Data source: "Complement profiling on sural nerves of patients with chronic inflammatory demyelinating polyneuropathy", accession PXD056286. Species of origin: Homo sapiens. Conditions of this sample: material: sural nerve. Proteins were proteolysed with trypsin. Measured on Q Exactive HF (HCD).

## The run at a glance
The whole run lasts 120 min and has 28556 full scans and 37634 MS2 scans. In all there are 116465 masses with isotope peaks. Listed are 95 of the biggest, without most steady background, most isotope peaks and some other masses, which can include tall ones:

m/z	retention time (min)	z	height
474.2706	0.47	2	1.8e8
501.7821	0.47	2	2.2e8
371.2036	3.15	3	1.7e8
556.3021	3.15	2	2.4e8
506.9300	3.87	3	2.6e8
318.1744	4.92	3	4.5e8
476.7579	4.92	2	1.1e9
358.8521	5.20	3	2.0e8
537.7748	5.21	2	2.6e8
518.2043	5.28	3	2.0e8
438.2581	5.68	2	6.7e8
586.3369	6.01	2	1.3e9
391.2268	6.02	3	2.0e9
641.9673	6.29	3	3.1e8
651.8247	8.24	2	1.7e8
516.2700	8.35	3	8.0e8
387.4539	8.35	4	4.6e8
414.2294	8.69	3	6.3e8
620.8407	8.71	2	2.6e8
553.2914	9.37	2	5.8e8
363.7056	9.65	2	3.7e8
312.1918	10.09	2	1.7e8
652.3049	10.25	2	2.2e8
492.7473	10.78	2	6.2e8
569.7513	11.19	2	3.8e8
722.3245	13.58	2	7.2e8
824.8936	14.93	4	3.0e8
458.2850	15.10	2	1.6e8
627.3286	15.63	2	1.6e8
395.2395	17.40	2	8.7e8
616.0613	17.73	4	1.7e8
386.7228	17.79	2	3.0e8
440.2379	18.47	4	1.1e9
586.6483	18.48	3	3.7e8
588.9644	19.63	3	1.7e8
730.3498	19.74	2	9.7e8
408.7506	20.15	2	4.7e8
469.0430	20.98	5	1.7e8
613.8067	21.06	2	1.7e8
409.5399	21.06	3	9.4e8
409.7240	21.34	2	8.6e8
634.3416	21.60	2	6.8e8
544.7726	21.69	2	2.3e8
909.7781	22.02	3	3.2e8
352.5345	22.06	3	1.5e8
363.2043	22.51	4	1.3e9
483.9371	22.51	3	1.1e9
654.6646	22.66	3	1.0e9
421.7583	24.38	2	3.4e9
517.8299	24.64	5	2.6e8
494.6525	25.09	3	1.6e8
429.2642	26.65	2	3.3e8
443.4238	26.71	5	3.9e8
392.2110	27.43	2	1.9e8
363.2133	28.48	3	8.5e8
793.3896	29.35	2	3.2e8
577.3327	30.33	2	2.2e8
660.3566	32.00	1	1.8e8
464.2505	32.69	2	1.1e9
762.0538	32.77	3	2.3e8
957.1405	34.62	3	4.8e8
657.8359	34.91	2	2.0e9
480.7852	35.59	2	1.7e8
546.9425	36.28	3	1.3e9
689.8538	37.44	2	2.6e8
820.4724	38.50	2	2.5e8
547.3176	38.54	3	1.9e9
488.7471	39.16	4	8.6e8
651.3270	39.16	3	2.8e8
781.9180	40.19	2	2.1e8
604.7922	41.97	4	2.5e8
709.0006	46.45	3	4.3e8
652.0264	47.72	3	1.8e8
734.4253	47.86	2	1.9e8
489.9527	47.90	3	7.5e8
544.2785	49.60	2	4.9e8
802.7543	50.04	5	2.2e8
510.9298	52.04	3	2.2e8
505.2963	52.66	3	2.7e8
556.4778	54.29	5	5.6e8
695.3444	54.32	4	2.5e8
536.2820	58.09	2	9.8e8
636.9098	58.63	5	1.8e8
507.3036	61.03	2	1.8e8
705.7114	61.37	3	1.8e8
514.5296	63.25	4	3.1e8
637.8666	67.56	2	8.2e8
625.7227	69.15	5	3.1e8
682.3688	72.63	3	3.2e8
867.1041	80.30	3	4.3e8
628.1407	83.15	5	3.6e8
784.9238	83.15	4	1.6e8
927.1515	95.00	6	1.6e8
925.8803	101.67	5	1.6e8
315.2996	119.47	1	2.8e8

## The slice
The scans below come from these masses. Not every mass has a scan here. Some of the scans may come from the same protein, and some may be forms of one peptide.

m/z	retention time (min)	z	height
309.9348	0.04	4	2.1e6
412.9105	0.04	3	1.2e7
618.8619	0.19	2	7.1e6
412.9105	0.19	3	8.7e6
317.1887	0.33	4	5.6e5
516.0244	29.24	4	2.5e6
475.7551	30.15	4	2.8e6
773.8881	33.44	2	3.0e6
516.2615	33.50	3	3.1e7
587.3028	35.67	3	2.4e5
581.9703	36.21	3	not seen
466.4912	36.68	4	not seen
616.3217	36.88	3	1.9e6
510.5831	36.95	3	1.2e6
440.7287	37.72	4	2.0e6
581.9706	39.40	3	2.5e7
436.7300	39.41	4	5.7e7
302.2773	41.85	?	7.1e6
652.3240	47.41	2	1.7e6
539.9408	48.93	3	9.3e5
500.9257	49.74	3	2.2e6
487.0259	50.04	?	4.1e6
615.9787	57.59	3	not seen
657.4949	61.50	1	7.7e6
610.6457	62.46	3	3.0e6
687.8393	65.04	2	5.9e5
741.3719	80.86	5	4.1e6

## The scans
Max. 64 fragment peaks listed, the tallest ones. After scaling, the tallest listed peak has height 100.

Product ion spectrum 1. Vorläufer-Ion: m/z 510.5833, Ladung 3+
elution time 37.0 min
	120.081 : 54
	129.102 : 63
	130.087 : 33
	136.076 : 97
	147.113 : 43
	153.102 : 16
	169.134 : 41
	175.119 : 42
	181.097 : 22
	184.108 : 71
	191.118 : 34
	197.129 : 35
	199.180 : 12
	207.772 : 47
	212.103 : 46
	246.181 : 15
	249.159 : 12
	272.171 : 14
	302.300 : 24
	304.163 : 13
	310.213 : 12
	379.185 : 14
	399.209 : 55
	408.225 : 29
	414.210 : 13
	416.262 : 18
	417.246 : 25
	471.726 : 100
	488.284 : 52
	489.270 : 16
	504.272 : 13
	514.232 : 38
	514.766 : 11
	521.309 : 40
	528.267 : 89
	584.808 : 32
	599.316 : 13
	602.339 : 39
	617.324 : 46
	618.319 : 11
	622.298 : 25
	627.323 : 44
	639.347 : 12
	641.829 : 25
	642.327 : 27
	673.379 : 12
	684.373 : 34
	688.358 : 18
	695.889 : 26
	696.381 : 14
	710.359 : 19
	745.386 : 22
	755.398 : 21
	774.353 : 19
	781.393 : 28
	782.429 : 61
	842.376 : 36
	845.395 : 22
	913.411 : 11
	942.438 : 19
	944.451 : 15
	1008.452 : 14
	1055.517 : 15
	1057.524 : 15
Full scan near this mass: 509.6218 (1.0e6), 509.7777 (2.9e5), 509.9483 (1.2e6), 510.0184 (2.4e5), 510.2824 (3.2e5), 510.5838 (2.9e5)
Candidates, best first:
1. (pyro)-QTPVLYAM(ox)LDHSR 90%
From: Myelin protein P0 (MPZ, P25189)
Labelled peaks:
m/z 175.119: y1+
m/z 399.209: y3+
m/z 514.232: y4+
m/z 627.323: y5+
m/z 774.353: y6+
m/z 845.395: y7+
m/z 1008.452: y8+
m/z 710.359: y6-CH4SO+
m/z 781.393: y7-CH4SO+
m/z 944.451: y8-CH4SO+
m/z 504.272: b5-H2O+
m/z 136.076: imm(Y)

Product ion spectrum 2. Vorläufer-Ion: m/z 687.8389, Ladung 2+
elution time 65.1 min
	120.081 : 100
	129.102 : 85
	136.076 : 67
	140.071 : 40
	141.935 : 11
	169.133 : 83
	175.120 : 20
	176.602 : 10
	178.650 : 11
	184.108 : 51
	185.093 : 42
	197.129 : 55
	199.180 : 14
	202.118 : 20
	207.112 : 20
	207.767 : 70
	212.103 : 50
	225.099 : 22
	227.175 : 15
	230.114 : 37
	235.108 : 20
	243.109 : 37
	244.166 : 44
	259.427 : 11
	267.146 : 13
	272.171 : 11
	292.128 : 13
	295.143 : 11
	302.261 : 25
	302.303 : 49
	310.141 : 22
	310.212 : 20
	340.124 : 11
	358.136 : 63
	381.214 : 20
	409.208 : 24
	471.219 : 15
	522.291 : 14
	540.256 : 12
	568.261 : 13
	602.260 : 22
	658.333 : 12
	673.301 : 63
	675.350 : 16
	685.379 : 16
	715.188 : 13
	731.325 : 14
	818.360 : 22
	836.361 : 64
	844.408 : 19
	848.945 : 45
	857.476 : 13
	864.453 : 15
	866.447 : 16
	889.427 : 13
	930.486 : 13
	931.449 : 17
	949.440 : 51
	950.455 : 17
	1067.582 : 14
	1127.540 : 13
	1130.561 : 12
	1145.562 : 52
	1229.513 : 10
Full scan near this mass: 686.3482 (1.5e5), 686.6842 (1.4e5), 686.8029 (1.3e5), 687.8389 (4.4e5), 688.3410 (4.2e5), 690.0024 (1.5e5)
Candidates, best first:
1. QTPVLYAMLDHS 99%
From: Myelin protein P0 (MPZ, P25189)
Labelled peaks:
m/z 243.109: y2+
m/z 358.136: y3+
m/z 471.219: y4+
m/z 602.260: y5+
m/z 673.301: y6+
m/z 836.361: y7+
m/z 949.440: y8+
m/z 1145.562: y10+
m/z 230.114: b2+
m/z 225.099: y2-H2O+
m/z 340.124: y3-H2O+
m/z 212.103: b2-H2O+
m/z 310.141: b3-NH3+
m/z 409.208: b4-NH3+
m/z 522.291: b5-NH3+
m/z 202.118: a2+
m/z 310.212: PVL internal
m/z 675.350: PVLYAM internal
m/z 136.076: imm(Y)

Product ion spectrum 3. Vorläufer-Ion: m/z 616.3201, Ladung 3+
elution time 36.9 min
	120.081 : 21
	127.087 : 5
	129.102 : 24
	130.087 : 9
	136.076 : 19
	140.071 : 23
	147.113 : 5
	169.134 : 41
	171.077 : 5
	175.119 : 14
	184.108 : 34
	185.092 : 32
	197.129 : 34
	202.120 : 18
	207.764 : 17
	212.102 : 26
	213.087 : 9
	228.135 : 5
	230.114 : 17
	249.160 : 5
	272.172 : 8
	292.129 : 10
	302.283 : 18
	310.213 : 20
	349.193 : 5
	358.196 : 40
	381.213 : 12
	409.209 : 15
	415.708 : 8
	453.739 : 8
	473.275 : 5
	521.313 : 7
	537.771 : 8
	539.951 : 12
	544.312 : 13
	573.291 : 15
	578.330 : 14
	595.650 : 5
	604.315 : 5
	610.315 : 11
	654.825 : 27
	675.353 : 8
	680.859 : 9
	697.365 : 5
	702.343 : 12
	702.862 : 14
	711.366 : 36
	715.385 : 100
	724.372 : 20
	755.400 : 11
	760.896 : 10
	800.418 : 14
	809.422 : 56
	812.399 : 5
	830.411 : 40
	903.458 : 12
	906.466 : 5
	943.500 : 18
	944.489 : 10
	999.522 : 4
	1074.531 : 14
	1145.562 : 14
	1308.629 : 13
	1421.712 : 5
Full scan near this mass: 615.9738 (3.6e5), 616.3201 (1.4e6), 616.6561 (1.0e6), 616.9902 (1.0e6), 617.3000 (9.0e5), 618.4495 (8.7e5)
Relative to scan 2, this peptide measures about 472.28 Da heavier. Shared peaks include scan 2's b2+. Shifted by that mass: scan 2's y2+ to 715.385 (y6+ here), y3+ to 830.411 (y7+ here), y4+ to 943.500 (y8+ here), y5+ to 1074.531 (y9+ here), y6+ to 1145.562 (y10+ here).
Candidates, best first:
1. QTPVLYAMLDHSRSTK 99%
From: Myelin protein P0 (MPZ, P25189)
Labelled peaks:
m/z 147.113: y1+
m/z 578.330: y5+
m/z 715.385: y6+
m/z 358.196: y6++
m/z 830.411: y7+
m/z 415.708: y7++
m/z 943.500: y8+
m/z 1074.531: y9+
m/z 537.771: y9++
m/z 1145.562: y10+
m/z 573.291: y10++
m/z 1308.629: y11+
m/z 654.825: y11++
m/z 1421.712: y12+
m/z 711.366: y12++
m/z 760.896: y13++
m/z 809.422: y14++
m/z 539.951: y14+++
m/z 230.114: b2+
m/z 129.102: y1-H2O+
m/z 130.087: y1-NH3+
m/z 473.275: y4-H2O+
m/z 697.365: y6-H2O+
m/z 349.193: y6-H2O++
m/z 812.399: y7-H2O+
m/z 702.862: y12-NH3++
m/z 800.418: y14-H2O++
m/z 212.102: b2-H2O+
m/z 213.087: b2-NH3+
m/z 409.209: b4-NH3+
m/z 521.313: b5-H2O+
m/z 755.400: b7-H2O+
m/z 999.522: b9-H2O+
m/z 202.120: a2+
m/z 610.315: parent-H2O+++
m/z 169.134: PV-CO internal
m/z 197.129: PV internal
m/z 310.213: PVL internal
m/z 544.312: PVLYA internal
m/z 675.353: PVLYAM internal
m/z 136.076: imm(Y)

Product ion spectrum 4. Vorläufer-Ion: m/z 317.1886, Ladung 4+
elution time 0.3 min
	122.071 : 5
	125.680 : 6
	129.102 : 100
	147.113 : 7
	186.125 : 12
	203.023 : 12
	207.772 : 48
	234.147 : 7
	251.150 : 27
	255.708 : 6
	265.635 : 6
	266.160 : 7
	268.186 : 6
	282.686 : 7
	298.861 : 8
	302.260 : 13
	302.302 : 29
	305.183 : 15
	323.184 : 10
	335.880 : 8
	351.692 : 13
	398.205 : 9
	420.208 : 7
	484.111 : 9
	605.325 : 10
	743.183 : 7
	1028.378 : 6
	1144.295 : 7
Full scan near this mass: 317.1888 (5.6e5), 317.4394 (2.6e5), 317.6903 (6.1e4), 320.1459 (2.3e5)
Candidates, best first:
1. GKLHKPGKDASK 99%
From: Myelin protein P0 (MPZ, P25189)
Labelled peaks:
m/z 147.113: y1+
m/z 234.147: y2+
m/z 305.183: y3+
m/z 420.208: y4+
m/z 605.325: y6+
m/z 351.692: y7++
m/z 323.184: y9+++
m/z 186.125: b2+
m/z 282.686: b5++
m/z 129.102: y1-H2O+
m/z 398.205: PGKD internal

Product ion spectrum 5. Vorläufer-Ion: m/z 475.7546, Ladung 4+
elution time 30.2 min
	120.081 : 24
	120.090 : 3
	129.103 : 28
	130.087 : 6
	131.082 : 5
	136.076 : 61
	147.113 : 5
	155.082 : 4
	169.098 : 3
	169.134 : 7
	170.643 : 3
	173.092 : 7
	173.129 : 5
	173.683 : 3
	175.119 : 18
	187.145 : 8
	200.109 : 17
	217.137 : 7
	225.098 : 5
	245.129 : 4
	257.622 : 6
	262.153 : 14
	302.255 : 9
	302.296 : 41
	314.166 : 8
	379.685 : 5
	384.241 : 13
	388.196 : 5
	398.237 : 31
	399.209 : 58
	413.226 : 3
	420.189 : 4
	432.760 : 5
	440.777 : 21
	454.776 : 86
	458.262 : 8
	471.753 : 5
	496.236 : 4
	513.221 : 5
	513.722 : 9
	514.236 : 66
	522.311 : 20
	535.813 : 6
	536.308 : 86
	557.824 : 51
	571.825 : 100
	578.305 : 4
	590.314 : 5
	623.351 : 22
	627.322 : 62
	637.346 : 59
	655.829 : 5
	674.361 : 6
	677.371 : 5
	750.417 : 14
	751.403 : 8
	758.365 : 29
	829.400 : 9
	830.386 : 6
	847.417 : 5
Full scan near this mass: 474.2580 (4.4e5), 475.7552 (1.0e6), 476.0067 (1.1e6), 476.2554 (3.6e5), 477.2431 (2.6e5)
Compared with scan 1, the neutral mass is about 370.26 Da heavier. The peaks in common include that scan's y1+, y3+, y4+ and y5+.
Candidates, best first:
1. RGRQTPVLYAMLDHSR 99%
From: Myelin protein P0 (MPZ, P25189)
Labelled peaks:
m/z 175.119: y1+
m/z 262.153: y2+
m/z 399.209: y3+
m/z 200.109: y3++
m/z 514.236: y4+
m/z 257.622: y4++
m/z 627.322: y5+
m/z 314.166: y5++
m/z 758.365: y6+
m/z 379.685: y6++
m/z 829.400: y7+
m/z 398.237: b7++
m/z 454.776: b8++
m/z 536.308: b9++
m/z 571.825: b10++
m/z 637.346: b11++
m/z 751.403: b13++
m/z 225.098: HS internal
m/z 136.076: imm(Y)

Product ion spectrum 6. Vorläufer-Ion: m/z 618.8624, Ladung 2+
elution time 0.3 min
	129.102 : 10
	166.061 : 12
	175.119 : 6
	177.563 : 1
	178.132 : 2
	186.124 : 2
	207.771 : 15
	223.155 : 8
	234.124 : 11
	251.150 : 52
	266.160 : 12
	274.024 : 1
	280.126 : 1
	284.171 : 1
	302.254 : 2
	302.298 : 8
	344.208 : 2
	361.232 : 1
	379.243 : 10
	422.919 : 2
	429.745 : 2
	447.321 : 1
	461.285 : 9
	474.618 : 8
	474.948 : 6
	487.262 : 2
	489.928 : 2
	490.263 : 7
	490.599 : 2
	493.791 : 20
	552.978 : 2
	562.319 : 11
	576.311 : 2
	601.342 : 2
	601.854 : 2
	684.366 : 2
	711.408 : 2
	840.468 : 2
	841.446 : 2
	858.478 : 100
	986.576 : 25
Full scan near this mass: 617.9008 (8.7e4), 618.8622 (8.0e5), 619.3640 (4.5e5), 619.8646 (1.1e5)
Candidates, best first:
1. LHKPGKDASKR 99%
From: Myelin protein P0 (MPZ, P25189)
Labelled peaks:
m/z 175.119: y1+
m/z 461.285: y4+
m/z 576.311: y5+
m/z 858.478: y8+
m/z 429.745: y8++
m/z 986.576: y9+
m/z 493.791: y9++
m/z 562.319: y10++
m/z 251.150: b2+
m/z 379.243: b3+
m/z 840.468: y8-H2O+
m/z 841.446: y8-NH3+
m/z 361.232: b3-H2O+
m/z 223.155: a2+
m/z 186.124: GK internal
m/z 266.160: HK internal

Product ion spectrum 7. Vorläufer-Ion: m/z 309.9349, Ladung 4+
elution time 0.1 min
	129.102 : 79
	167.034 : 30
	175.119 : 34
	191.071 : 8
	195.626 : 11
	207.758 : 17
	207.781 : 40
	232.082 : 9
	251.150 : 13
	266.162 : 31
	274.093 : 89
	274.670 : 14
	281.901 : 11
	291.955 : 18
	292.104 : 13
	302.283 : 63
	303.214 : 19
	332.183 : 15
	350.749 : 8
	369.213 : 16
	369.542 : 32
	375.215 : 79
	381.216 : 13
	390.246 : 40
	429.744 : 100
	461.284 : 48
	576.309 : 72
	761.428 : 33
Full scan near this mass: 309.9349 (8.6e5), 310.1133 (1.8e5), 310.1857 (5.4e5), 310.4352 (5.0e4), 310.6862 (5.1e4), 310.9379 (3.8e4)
The same neutral mass as scan 6, in a different charge state and at about the same time. Recurring here: scan 6's b2+, y1+, y4+, y5+ and y8++.
Candidates, best first:
1. LHKPGKDASKR 99%
From: Myelin protein P0 (MPZ, P25189)
Labelled peaks:
m/z 175.119: y1+
m/z 303.214: y2+
m/z 390.246: y3+
m/z 195.626: y3++
m/z 461.284: y4+
m/z 576.309: y5+
m/z 761.428: y7+
m/z 381.216: y7++
m/z 429.744: y8++
m/z 375.215: y10+++
m/z 251.150: b2+
m/z 266.162: HK internal

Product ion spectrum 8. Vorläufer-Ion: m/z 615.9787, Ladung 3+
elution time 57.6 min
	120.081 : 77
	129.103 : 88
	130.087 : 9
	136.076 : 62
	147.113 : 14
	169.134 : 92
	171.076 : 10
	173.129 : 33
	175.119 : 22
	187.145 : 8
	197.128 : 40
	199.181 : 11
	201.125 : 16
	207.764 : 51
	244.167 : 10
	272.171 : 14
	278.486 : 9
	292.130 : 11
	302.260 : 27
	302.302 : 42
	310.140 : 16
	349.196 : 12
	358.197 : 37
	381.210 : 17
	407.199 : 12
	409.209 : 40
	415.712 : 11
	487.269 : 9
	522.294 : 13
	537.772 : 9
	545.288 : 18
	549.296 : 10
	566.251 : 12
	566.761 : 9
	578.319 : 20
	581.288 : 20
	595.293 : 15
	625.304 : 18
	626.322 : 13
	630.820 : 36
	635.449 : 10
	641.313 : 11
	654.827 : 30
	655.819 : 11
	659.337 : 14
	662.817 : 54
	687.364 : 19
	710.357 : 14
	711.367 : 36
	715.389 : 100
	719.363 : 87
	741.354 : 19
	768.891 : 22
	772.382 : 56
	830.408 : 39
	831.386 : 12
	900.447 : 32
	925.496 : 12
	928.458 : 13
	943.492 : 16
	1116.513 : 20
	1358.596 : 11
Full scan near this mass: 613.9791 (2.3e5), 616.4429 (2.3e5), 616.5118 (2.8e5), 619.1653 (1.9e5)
Compared with scan 1, this peptide measures about 316.19 Da heavier. Shifted by that mass: scan 1's y3+ to 715.389 (y6+ here), y4+ to 830.408 (y7+ here), y5+ to 943.492 (y8+ here).
Candidates, best first:
1. (pyro)-QTPVLYAM(ox)LDHSRSTK 99%
From: Myelin protein P0 (MPZ, P25189)
Labelled peaks:
m/z 147.113: y1+
m/z 578.319: y5+
m/z 715.389: y6+
m/z 358.197: y6++
m/z 830.408: y7+
m/z 415.712: y7++
m/z 943.492: y8+
m/z 581.288: y10++
m/z 662.817: y11++
m/z 719.363: y12++
m/z 768.891: y13++
m/z 545.288: y14+++
m/z 310.140: b3+
m/z 409.209: b4+
m/z 522.294: b5+
m/z 129.103: y1-H2O+
m/z 130.087: y1-NH3+
m/z 349.196: y6-H2O++
m/z 407.199: y7-NH3++
m/z 925.496: y8-H2O+
m/z 630.820: y11-CH4SO++
m/z 687.364: y12-CH4SO++
m/z 710.357: y12-H2O++
m/z 292.130: b3-H2O+
m/z 136.076: imm(Y)

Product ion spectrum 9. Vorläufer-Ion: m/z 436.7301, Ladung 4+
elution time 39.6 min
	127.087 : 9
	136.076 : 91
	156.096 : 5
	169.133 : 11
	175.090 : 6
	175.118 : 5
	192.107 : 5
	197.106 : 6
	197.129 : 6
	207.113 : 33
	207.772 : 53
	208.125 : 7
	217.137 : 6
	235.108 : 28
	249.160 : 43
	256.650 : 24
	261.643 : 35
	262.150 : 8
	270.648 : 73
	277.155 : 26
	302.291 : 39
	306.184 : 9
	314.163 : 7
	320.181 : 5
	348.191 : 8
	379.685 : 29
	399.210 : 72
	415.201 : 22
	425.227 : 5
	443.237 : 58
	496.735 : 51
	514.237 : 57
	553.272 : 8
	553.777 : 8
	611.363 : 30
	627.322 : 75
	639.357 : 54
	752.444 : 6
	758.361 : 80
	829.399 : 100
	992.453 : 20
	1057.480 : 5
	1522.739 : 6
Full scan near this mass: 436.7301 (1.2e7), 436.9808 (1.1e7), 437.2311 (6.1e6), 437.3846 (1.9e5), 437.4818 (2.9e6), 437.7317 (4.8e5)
Relative to scan 5, the neutral mass is about 156.10 Da lighter. The peaks in common include that scan's y2+, y3+, y4+, y5+, y5++, y6+, y6++ and y7+. Moved by the same mass, divided by the ion's charge: scan 5's b7++ to 320.181 (b6++ here).
Candidates, best first:
1. GRQTPVLYAMLDHSR 99%
From: Myelin protein P0 (MPZ, P25189)
Labelled peaks:
m/z 175.118: y1+
m/z 262.150: y2+
m/z 399.210: y3+
m/z 514.237: y4+
m/z 627.322: y5+
m/z 314.163: y5++
m/z 758.361: y6+
m/z 379.685: y6++
m/z 829.399: y7+
m/z 415.201: y7++
m/z 992.453: y8+
m/z 496.735: y8++
m/z 553.272: y9++
m/z 443.237: b4+
m/z 270.648: b5++
m/z 639.357: b6+
m/z 320.181: b6++
m/z 752.444: b7+
m/z 197.106: b2-NH3+
m/z 425.227: b4-H2O+
m/z 261.643: b5-H2O++
m/z 611.363: a6+
m/z 169.133: PV-CO internal
m/z 197.129: PV internal
m/z 207.113: YA-CO internal
m/z 235.108: YA internal
m/z 249.160: LY-CO internal
m/z 277.155: LY internal
m/z 348.191: LYA internal
m/z 136.076: imm(Y)
m/z 553.777: y9++ iso1

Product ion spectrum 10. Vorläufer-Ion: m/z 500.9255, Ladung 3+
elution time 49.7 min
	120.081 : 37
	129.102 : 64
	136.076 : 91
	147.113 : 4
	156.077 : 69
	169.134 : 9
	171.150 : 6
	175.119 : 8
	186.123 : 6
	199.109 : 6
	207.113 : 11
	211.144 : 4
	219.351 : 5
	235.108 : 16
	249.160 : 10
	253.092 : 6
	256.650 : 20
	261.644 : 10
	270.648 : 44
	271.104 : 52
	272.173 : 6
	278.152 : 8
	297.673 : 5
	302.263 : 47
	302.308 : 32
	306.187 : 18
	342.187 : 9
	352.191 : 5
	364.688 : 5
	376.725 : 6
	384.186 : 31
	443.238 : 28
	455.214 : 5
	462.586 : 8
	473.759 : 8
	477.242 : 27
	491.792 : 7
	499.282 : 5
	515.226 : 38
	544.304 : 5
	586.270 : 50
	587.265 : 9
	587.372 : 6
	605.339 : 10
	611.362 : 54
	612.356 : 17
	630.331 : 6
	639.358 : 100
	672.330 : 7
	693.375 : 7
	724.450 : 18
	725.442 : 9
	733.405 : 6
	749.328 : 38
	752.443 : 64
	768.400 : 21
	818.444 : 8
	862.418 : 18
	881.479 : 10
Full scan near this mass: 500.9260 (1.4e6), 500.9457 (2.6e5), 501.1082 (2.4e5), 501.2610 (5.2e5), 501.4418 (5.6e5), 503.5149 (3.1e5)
Relative to scan 9, the neutral mass is about 243.14 Da lighter. The peaks in common include that scan's b4+, b5++, b6+ and b7+. Moved by the same mass: that scan's y3+ to 156.077 (y1+ here), y4+ to 271.104 (y2+ here), y5+ to 384.186 (y3+ here), y6+ to 515.226 (y4+ here), y7+ to 586.270 (y5+ here).
Candidates, best first:
1. GRQTPVLYAMLDH 99%
From: Myelin protein P0 (MPZ, P25189)
Labelled peaks:
m/z 156.077: y1+
m/z 271.104: y2+
m/z 384.186: y3+
m/z 515.226: y4+
m/z 586.270: y5+
m/z 749.328: y6+
m/z 862.418: y7+
m/z 342.187: b3+
m/z 443.238: b4+
m/z 270.648: b5++
m/z 639.358: b6+
m/z 752.443: b7+
m/z 376.725: b7++
m/z 253.092: y2-H2O+
m/z 261.644: b5-H2O++
m/z 611.362: a6+
m/z 724.450: a7+
m/z 199.109: TP internal
m/z 207.113: YA-CO internal
m/z 235.108: YA internal
m/z 136.076: imm(Y)

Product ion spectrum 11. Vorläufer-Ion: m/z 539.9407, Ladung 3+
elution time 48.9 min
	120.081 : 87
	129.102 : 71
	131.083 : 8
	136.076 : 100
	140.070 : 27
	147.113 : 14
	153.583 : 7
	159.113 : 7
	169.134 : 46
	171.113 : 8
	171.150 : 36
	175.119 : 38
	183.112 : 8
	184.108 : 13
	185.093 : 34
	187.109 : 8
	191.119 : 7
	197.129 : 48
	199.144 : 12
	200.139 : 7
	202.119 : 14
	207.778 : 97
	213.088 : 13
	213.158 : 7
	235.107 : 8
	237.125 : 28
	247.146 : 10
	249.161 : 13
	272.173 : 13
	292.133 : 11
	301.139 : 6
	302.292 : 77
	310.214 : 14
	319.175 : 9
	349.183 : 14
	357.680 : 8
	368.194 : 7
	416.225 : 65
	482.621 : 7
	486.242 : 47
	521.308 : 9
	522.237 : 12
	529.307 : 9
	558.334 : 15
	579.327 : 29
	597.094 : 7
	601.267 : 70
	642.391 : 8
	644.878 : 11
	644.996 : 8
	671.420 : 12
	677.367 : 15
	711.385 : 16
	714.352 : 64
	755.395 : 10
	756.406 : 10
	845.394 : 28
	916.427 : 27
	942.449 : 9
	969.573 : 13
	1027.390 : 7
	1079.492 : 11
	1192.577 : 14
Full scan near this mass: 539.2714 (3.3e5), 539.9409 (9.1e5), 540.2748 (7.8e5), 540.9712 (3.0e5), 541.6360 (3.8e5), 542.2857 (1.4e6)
Against scan 3, this peptide measures about 229.14 Da lighter. Moved by the same mass, divided by the ion's charge: scan 3's y5+ to 349.183 (y3+ here), y6+ to 486.242 (y4+ here), y7+ to 601.267 (y5+ here), y7++ to 301.139 (y5++ here), y8+ to 714.352 (y6+ here).
Candidates, best first:
1. QTPVLYAMLDHSRS 99%
From: Myelin protein P0 (MPZ, P25189)
Labelled peaks:
m/z 349.183: y3+
m/z 486.242: y4+
m/z 601.267: y5+
m/z 301.139: y5++
m/z 714.352: y6+
m/z 357.680: y6++
m/z 845.394: y7+
m/z 916.427: y8+
m/z 1079.492: y9+
m/z 1192.577: y10+
m/z 292.133: y5-H2O++
m/z 213.088: b2-NH3+
m/z 521.308: b5-H2O+
m/z 202.119: a2+
m/z 310.214: PVL internal
m/z 136.076: imm(Y)

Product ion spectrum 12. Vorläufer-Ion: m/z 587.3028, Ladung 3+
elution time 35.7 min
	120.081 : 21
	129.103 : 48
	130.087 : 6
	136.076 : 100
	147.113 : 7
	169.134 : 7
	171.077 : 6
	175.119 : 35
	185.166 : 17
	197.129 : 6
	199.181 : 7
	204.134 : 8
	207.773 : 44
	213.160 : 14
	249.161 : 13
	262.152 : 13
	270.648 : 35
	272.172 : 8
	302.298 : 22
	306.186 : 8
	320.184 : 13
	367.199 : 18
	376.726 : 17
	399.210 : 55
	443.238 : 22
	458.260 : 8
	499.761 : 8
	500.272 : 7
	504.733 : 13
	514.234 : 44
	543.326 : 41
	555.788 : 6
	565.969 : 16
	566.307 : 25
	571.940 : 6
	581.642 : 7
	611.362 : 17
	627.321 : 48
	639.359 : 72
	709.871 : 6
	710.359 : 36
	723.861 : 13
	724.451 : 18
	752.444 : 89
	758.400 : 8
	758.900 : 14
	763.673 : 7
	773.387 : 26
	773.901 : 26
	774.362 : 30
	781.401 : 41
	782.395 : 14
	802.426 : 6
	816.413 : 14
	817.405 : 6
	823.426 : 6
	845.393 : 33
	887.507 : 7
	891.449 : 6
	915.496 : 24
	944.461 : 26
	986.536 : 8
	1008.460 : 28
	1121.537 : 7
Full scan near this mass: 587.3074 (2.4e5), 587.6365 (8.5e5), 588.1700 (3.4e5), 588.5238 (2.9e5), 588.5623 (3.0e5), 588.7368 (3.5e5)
Against scan 9, the neutral mass is about 16.00 Da heavier. The peaks in common include scan 9's b6+, b6++, b7+, y1+, y2+, y3+, y4+ and y5+. Shifted by that mass, divided by the ion's charge: that scan's y6+ to 774.362, y7+ to 845.393, y8+ to 1008.460, y8++ to 504.733.
Candidates, best first:
1. GRQTPVLYAM(ox)LDHSR 99%
From: Myelin protein P0 (MPZ, P25189)
Labelled peaks:
m/z 175.119: y1+
m/z 262.152: y2+
m/z 399.210: y3+
m/z 514.234: y4+
m/z 627.321: y5+
m/z 774.362: y6+
m/z 845.393: y7+
m/z 1008.460: y8+
m/z 504.733: y8++
m/z 1121.537: y9+
m/z 709.871: y12++
m/z 773.901: y13++
m/z 443.238: b4+
m/z 270.648: b5++
m/z 639.359: b6+
m/z 320.184: b6++
m/z 752.444: b7+
m/z 376.726: b7++
m/z 915.496: b8+
m/z 458.260: b8++
m/z 986.536: b9+
m/z 710.359: y6-CH4SO+
m/z 781.401: y7-CH4SO+
m/z 944.461: y8-CH4SO+
m/z 611.362: a6+
m/z 724.451: a7+
m/z 887.507: a8+
m/z 565.969: parent-CH4SO+++
m/z 169.134: PV-CO internal
m/z 185.166: VL-CO internal
m/z 197.129: PV internal
m/z 213.160: VL internal
m/z 136.076: imm(Y)
m/z 566.307: parent-CH4SO+++ iso1

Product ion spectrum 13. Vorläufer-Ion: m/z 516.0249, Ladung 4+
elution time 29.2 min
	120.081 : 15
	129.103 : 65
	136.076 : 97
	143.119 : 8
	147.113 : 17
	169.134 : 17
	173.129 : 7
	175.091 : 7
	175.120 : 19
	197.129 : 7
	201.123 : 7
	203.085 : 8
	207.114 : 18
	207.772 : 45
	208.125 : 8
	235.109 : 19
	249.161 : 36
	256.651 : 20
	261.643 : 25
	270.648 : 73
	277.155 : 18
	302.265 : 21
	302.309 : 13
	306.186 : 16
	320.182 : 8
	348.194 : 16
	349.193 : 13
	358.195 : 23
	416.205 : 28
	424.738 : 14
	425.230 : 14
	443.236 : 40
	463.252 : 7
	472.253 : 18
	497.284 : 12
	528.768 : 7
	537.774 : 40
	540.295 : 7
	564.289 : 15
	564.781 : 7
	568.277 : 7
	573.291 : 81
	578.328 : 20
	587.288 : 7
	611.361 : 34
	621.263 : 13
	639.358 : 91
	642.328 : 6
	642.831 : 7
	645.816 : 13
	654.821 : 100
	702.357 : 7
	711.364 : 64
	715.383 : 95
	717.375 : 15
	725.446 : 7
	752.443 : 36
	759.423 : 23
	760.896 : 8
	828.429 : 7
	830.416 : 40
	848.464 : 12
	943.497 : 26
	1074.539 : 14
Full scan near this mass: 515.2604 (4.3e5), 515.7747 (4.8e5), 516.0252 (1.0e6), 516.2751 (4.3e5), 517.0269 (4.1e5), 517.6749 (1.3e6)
Candidates, best first:
1. GRQTPVLYAMLDHSRSTK selected as M+1 99%
From: Myelin protein P0 (MPZ, P25189)
Labelled peaks:
m/z 147.113: y1+
m/z 578.328: y5+
m/z 715.383: y6+
m/z 358.195: y6++
m/z 830.416: y7+
m/z 943.497: y8+
m/z 472.253: y8++
m/z 1074.539: y9+
m/z 537.774: y9++
m/z 573.291: y10++
m/z 654.821: y11++
m/z 711.364: y12++
m/z 760.896: y13++
m/z 443.236: b4+
m/z 540.295: b5+
m/z 270.648: b5++
m/z 639.358: b6+
m/z 320.182: b6++
m/z 752.443: b7+
m/z 129.103: y1-H2O+
m/z 349.193: y6-H2O++
m/z 463.252: y8-H2O++
m/z 528.768: y9-H2O++
m/z 564.289: y10-H2O++
m/z 564.781: y10-NH3++
m/z 645.816: y11-H2O++
m/z 702.357: y12-H2O++
m/z 425.230: b4-H2O+
m/z 261.643: b5-H2O++
m/z 611.361: a6+
m/z 169.134: PV-CO internal
m/z 175.091: AM-CO internal
m/z 197.129: PV internal
m/z 203.085: AM internal
m/z 207.114: YA-CO internal
m/z 235.109: YA internal
m/z 249.161: LY-CO internal
m/z 277.155: LY internal
m/z 348.194: LYA internal
m/z 136.076: imm(Y)

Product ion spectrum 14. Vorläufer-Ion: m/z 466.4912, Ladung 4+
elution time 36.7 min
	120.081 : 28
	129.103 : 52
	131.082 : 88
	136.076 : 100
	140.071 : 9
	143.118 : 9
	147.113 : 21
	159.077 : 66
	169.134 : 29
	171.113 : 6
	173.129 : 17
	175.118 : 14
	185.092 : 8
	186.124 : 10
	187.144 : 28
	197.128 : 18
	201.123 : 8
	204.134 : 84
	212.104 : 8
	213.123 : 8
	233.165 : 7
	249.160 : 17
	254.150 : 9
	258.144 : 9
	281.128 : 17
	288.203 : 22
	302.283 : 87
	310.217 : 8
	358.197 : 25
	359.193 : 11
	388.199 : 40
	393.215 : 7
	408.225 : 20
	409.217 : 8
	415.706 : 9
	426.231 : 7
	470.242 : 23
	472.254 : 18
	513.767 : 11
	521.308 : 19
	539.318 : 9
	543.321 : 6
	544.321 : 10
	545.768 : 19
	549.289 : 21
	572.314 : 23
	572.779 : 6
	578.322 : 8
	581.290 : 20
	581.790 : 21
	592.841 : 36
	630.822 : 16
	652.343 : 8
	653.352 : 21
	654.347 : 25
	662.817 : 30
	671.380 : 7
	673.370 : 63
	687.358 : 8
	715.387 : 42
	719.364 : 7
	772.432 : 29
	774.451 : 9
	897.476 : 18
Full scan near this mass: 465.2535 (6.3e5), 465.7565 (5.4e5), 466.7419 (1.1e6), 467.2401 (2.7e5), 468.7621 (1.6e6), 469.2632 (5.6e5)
Relative to scan 3, the neutral mass is about 16.00 Da heavier. Shared peaks include that scan's y1+, y5+, y6+, y6++ and y7++. Moved by the same mass, divided by the ion's charge: scan 3's y9++ to 545.768, y10++ to 581.290, y11++ to 662.817, y12++ to 719.364.
Candidates, best first:
1. QTPVLYAM(ox)LDHSRSTK 99%
From: Myelin protein P0 (MPZ, P25189)
Labelled peaks:
m/z 147.113: y1+
m/z 578.322: y5+
m/z 715.387: y6+
m/z 358.197: y6++
m/z 415.706: y7++
m/z 472.254: y8++
m/z 545.768: y9++
m/z 581.290: y10++
m/z 662.817: y11++
m/z 719.364: y12++
m/z 409.217: y14++++
m/z 426.231: b4+
m/z 539.318: b5+
m/z 129.103: y1-H2O+
m/z 513.767: y9-CH4SO++
m/z 549.289: y10-CH4SO++
m/z 572.779: y10-NH3++
m/z 630.822: y11-CH4SO++
m/z 687.358: y12-CH4SO++
m/z 212.104: b2-H2O+
m/z 408.225: b4-H2O+
m/z 521.308: b5-H2O+
m/z 136.076: imm(Y)
m/z 581.790: y10++ iso1

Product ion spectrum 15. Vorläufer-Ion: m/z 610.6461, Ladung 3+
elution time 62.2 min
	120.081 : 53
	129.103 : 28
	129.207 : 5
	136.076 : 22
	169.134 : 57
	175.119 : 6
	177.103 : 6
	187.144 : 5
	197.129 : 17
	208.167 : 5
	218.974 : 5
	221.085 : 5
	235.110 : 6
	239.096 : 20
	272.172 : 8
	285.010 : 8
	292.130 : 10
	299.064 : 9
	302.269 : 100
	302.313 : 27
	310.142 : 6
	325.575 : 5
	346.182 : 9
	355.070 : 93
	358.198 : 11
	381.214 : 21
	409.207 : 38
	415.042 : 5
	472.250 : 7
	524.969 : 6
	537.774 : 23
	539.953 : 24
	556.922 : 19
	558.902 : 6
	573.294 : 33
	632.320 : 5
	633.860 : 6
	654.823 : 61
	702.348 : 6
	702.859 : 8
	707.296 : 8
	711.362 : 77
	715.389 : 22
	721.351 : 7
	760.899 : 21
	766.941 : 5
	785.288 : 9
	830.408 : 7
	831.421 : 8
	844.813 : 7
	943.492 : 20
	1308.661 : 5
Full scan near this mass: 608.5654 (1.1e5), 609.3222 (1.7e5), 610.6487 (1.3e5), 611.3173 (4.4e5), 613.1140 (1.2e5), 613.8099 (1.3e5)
Compared with scan 8, this peptide measures about 16.00 Da lighter. Recurring here: scan 8's b3+, b4+, y6+, y6++, y7+ and y8+. Moved by the same mass, divided by the ion's charge: that scan's y10++ to 573.294, y11++ to 654.823, y12++ to 711.362, y13++ to 760.899, y14+++ to 539.953.
Candidates, best first:
1. (pyro)-QTPVLYAMLDHSRSTK 99%
From: Myelin protein P0 (MPZ, P25189)
Labelled peaks:
m/z 715.389: y6+
m/z 358.198: y6++
m/z 830.408: y7+
m/z 943.492: y8+
m/z 472.250: y8++
m/z 537.774: y9++
m/z 573.294: y10++
m/z 1308.661: y11+
m/z 654.823: y11++
m/z 711.362: y12++
m/z 760.899: y13++
m/z 539.953: y14+++
m/z 310.142: b3+
m/z 409.207: b4+
m/z 129.103: y1-H2O+
m/z 702.348: y12-H2O++
m/z 702.859: y12-NH3++
m/z 292.130: b3-H2O+
m/z 381.214: a4+
m/z 136.076: imm(Y)

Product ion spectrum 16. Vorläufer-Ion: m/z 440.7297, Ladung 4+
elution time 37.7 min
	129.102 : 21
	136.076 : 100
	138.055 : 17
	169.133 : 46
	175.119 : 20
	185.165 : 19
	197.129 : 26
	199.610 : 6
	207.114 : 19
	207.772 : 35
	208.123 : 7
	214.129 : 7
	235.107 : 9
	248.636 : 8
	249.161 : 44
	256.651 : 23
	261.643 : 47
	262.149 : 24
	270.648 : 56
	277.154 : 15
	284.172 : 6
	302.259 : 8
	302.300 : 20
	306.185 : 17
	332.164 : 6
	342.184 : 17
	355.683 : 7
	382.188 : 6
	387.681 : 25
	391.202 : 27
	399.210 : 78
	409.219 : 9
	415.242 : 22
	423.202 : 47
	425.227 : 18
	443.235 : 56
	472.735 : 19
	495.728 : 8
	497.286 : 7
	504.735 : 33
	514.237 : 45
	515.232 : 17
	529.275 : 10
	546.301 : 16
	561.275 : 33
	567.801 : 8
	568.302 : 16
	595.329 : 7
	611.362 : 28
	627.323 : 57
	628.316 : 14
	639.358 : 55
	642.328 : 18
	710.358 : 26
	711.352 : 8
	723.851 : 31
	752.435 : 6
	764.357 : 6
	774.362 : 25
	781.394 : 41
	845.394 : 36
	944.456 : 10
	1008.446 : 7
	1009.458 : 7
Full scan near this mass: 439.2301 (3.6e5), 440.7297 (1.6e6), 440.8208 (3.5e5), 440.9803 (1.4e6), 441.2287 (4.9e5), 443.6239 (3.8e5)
Same neutral mass as scan 12, at another charge, but 2 min later. The peaks in common include that scan's y2+, y3+, y4+, y5+, y6+, y7+, y8+ and y8++.
Candidates, best first:
1. GRQTPVLYAM(ox)LDHSR 99%
From: Myelin protein P0 (MPZ, P25189)
Labelled peaks:
m/z 175.119: y1+
m/z 262.149: y2+
m/z 399.210: y3+
m/z 514.237: y4+
m/z 627.323: y5+
m/z 774.362: y6+
m/z 387.681: y6++
m/z 845.394: y7+
m/z 423.202: y7++
m/z 1008.446: y8+
m/z 504.735: y8++
m/z 561.275: y9++
m/z 568.302: y14+++
m/z 214.129: b2+
m/z 342.184: b3+
m/z 443.235: b4+
m/z 270.648: b5++
m/z 639.358: b6+
m/z 752.435: b7+
m/z 529.275: b14+++
m/z 382.188: y3-NH3+
m/z 710.358: y6-CH4SO+
m/z 355.683: y6-CH4SO++
m/z 781.394: y7-CH4SO+
m/z 391.202: y7-CH4SO++
m/z 944.456: y8-CH4SO+
m/z 472.735: y8-CH4SO++
m/z 495.728: y8-H2O++
m/z 425.227: b4-H2O+
m/z 261.643: b5-H2O++
m/z 415.242: a4+
m/z 611.362: a6+
m/z 169.133: PV-CO internal
m/z 197.129: PV internal
m/z 207.114: YA-CO internal
m/z 235.107: YA internal
m/z 249.161: LY-CO internal
m/z 277.154: LY internal
m/z 332.164: AM(ox)L internal
m/z 136.076: imm(Y)
m/z 1009.458: y8+ iso1

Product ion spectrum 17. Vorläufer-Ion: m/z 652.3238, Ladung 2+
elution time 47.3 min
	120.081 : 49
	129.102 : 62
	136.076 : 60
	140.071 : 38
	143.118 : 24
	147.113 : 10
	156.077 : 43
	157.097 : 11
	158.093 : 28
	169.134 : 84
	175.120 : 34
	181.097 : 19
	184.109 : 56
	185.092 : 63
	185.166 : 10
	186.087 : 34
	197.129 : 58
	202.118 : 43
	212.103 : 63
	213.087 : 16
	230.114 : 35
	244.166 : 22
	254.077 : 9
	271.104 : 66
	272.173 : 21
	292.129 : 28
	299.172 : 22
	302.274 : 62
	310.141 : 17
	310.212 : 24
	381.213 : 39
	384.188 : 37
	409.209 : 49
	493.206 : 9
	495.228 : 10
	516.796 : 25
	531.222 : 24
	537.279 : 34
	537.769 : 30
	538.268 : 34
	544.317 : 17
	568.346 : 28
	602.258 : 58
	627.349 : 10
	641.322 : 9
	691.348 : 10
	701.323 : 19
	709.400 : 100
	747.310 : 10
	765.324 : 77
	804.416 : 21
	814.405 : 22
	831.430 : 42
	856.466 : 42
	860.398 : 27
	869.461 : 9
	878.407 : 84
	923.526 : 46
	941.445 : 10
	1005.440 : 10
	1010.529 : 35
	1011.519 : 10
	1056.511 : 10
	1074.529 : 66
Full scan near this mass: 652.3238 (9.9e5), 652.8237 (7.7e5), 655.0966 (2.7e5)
Against scan 2, the neutral mass is about 71.03 Da lighter. Shared peaks include scan 2's b2+. Moved by the same mass: that scan's y5+ to 531.222 (y4+ here), y6+ to 602.258 (y5+ here), y7+ to 765.324 (y6+ here), y8+ to 878.407 (y7+ here), y10+ to 1074.529 (y9+ here).
Candidates, best first:
1. QTPVLYAM(ox)LDH 99%
From: Myelin protein P0 (MPZ, P25189)
Labelled peaks:
m/z 156.077: y1+
m/z 271.104: y2+
m/z 384.188: y3+
m/z 531.222: y4+
m/z 602.258: y5+
m/z 765.324: y6+
m/z 878.407: y7+
m/z 1074.529: y9+
m/z 537.769: y9++
m/z 230.114: b2+
m/z 701.323: y6-CH4SO+
m/z 747.310: y6-H2O+
m/z 814.405: y7-CH4SO+
m/z 860.398: y7-H2O+
m/z 1010.529: y9-CH4SO+
m/z 1056.511: y9-H2O+
m/z 212.103: b2-H2O+
m/z 213.087: b2-NH3+
m/z 310.141: b3-NH3+
m/z 409.209: b4-NH3+
m/z 202.118: a2+
m/z 299.172: a3+
m/z 310.212: PVL internal
m/z 495.228: LYAM(ox) internal
m/z 544.317: PVLYA internal
m/z 691.348: PVLYAM(ox) internal
m/z 136.076: imm(Y)
m/z 538.268: y9++ iso1

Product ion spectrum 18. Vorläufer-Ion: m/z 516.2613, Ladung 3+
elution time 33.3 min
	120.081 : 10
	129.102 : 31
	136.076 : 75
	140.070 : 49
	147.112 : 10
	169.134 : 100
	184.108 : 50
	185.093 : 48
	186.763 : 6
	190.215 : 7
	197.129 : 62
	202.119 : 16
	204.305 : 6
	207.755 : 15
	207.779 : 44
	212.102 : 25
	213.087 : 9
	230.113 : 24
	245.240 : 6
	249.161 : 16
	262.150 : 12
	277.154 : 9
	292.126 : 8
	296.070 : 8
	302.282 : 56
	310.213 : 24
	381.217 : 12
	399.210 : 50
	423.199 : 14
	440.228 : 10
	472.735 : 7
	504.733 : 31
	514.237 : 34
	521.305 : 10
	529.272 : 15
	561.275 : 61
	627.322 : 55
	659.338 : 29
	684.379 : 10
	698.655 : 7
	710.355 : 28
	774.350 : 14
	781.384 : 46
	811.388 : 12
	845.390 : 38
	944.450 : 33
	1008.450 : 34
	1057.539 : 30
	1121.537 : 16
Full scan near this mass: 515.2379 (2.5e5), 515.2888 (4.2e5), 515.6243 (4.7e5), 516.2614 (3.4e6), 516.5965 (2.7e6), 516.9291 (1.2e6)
Compared with scan 1, the neutral mass is about 17.03 Da heavier. Shared peaks include that scan's y3+, y4+, y5+, y6+, y7+ and y8+.
Candidates, best first:
1. QTPVLYAM(ox)LDHSR 99%
From: Myelin protein P0 (MPZ, P25189)
Labelled peaks:
m/z 262.150: y2+
m/z 399.210: y3+
m/z 514.237: y4+
m/z 627.322: y5+
m/z 774.350: y6+
m/z 845.390: y7+
m/z 423.199: y7++
m/z 1008.450: y8+
m/z 504.733: y8++
m/z 1121.537: y9+
m/z 561.275: y9++
m/z 659.338: y11++
m/z 230.113: b2+
m/z 710.355: y6-CH4SO+
m/z 944.450: y8-CH4SO+
m/z 472.735: y8-CH4SO++
m/z 1057.539: y9-CH4SO+
m/z 529.272: y9-CH4SO++
m/z 212.102: b2-H2O+
m/z 213.087: b2-NH3+
m/z 521.305: b5-H2O+
m/z 684.379: b6-H2O+
m/z 202.119: a2+
m/z 169.134: PV-CO internal
m/z 197.129: PV internal
m/z 249.161: LY-CO internal
m/z 277.154: LY internal
m/z 310.213: PVL internal
m/z 136.076: imm(Y)

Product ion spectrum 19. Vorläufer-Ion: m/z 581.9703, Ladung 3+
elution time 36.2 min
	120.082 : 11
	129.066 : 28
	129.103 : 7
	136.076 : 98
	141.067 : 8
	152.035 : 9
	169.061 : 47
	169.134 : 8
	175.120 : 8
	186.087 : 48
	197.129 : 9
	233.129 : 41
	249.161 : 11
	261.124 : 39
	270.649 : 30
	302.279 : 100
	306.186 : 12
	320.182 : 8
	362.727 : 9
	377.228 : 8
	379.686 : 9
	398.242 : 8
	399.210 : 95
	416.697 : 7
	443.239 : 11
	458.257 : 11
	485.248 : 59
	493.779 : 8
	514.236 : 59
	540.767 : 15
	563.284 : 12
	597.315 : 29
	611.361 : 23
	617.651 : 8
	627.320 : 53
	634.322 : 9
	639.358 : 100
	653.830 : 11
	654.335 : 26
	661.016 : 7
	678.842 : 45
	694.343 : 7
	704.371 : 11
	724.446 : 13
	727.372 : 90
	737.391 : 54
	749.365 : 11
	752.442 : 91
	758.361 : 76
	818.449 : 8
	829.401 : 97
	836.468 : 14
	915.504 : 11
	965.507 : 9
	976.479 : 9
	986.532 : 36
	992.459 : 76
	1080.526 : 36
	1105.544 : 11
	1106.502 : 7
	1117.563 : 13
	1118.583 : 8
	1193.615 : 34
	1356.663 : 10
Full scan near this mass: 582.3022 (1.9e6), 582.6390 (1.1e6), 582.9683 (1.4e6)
The same neutral mass as scan 9, at another charge, but 3 min earlier. Shared peaks include scan 9's y1+, y3+, y4+, y5+, y6+, y6++, y7+ and y8+.
Candidates, best first:
1. GRQTPVLYAMLDHSR 98%
From: Myelin protein P0 (MPZ, P25189)
Labelled peaks:
m/z 175.120: y1+
m/z 399.210: y3+
m/z 514.236: y4+
m/z 627.320: y5+
m/z 758.361: y6+
m/z 379.686: y6++
m/z 829.401: y7+
m/z 992.459: y8+
m/z 1105.544: y9+
m/z 443.239: b4+
m/z 270.649: b5++
m/z 639.358: b6+
m/z 320.182: b6++
m/z 752.442: b7+
m/z 915.504: b8+
m/z 458.257: b8++
m/z 986.532: b9+
m/z 493.779: b9++
m/z 611.361: a6+
m/z 724.446: a7+
m/z 169.134: PV-CO internal
m/z 197.129: PV internal
m/z 136.076: imm(Y)

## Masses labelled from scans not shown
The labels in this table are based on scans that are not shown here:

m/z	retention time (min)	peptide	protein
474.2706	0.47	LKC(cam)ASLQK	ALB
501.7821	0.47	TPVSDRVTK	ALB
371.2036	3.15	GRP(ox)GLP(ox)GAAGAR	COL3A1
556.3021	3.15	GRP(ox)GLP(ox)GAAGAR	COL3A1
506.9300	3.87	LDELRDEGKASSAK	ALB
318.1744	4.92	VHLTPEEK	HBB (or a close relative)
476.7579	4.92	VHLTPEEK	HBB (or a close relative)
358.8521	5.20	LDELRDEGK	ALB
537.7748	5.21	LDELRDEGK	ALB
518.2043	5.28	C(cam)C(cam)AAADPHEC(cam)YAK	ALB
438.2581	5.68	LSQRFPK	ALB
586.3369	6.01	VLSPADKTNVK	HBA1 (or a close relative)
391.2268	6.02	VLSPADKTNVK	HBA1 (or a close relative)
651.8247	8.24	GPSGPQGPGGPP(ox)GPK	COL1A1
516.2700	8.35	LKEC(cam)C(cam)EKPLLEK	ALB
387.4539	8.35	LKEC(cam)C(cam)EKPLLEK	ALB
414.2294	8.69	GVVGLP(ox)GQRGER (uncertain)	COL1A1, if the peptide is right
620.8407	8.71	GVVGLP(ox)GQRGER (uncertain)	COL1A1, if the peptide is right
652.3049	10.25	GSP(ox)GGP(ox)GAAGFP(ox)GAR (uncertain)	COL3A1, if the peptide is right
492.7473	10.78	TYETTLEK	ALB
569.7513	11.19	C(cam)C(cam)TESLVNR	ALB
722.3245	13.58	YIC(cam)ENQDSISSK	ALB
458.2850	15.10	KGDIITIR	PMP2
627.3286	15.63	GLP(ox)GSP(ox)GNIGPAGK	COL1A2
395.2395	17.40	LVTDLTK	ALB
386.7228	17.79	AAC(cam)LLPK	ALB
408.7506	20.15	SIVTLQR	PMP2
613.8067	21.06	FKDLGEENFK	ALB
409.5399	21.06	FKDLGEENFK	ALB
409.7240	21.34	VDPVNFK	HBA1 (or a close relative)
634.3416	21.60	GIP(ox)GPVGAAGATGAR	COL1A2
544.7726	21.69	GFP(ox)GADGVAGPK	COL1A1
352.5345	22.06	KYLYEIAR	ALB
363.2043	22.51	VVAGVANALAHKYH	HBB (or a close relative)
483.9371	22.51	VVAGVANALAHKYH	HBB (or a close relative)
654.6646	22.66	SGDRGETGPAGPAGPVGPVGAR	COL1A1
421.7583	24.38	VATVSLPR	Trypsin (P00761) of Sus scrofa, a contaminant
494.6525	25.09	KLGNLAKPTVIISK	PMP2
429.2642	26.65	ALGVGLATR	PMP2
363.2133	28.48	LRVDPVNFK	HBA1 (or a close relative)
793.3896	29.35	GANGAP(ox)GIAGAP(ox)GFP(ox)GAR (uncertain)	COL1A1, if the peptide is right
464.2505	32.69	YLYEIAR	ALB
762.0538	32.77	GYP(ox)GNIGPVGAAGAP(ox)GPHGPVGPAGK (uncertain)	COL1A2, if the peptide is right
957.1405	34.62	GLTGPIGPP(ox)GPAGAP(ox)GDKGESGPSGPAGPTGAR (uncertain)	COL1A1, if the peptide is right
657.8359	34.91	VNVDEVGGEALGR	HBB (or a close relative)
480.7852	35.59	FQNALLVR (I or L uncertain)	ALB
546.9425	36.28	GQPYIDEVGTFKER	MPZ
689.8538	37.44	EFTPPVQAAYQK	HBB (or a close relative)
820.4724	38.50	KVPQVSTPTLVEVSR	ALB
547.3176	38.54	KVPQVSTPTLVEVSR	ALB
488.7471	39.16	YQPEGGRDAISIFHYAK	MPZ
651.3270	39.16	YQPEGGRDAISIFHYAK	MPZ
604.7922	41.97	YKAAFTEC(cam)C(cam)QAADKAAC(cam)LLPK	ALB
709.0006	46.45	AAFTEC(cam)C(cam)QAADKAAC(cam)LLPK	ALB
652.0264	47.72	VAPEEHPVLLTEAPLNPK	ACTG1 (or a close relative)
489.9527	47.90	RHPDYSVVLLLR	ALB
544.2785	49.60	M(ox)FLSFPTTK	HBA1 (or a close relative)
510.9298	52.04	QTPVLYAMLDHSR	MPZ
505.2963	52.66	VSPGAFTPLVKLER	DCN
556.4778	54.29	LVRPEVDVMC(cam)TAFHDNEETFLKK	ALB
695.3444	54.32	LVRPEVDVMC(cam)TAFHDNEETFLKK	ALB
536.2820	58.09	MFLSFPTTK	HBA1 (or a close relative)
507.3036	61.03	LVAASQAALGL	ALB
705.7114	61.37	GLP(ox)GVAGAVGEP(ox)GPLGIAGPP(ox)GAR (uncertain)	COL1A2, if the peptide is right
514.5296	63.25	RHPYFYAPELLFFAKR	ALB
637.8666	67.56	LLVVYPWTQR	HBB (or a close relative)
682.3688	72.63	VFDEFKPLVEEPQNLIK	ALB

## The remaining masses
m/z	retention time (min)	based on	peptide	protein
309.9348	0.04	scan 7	LHKPGKDASKR	MPZ
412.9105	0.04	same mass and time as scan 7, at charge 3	LHKPGKDASKR	MPZ
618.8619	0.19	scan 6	LHKPGKDASKR	MPZ
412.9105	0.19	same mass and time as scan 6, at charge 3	LHKPGKDASKR	MPZ
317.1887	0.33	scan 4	GKLHKPGKDASK	MPZ
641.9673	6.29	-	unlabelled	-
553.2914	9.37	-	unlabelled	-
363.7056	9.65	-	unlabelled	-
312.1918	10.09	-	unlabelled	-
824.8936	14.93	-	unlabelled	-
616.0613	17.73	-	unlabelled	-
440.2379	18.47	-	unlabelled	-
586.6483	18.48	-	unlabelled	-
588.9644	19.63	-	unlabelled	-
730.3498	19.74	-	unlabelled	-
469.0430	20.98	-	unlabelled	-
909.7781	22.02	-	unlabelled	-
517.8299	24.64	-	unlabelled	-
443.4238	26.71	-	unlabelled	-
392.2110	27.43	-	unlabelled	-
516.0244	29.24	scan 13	GRQTPVLYAMLDHSRSTK selected as M+1	MPZ
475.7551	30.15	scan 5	RGRQTPVLYAMLDHSR	MPZ
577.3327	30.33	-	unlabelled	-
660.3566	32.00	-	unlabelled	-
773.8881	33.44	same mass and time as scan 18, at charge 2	QTPVLYAM(ox)LDHSR	MPZ
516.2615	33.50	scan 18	QTPVLYAM(ox)LDHSR	MPZ
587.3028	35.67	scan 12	GRQTPVLYAM(ox)LDHSR	MPZ
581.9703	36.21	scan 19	GRQTPVLYAMLDHSR	MPZ
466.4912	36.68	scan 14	QTPVLYAM(ox)LDHSRSTK	MPZ
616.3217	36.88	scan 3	QTPVLYAMLDHSRSTK	MPZ
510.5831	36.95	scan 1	(pyro)-QTPVLYAM(ox)LDHSR	MPZ
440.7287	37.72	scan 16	GRQTPVLYAM(ox)LDHSR	MPZ
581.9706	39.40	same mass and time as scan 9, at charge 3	GRQTPVLYAMLDHSR	MPZ
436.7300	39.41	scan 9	GRQTPVLYAMLDHSR	MPZ
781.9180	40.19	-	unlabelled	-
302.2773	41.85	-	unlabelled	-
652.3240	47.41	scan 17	QTPVLYAM(ox)LDH	MPZ
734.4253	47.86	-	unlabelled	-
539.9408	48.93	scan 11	QTPVLYAMLDHSRS	MPZ
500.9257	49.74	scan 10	GRQTPVLYAMLDH	MPZ
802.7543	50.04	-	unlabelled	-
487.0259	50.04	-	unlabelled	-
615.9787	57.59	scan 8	(pyro)-QTPVLYAM(ox)LDHSRSTK	MPZ
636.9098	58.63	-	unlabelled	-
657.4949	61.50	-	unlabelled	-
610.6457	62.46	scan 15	(pyro)-QTPVLYAMLDHSRSTK	MPZ
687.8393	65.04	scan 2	QTPVLYAMLDHS	MPZ
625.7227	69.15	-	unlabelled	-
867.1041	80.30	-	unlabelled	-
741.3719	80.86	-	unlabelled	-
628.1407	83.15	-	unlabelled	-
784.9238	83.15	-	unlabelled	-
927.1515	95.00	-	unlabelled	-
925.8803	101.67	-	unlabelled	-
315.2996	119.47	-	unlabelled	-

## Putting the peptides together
- Scans 1, 2, 3, 4, 5, 6, 7, 8, 9, 10, 11, 12, 13, 14, 15, 16, 17, 18 and 19: 11 peptides of Myelin protein P0 (MPZ, P25189). These scans cover residues 200-230 of its 248 residues.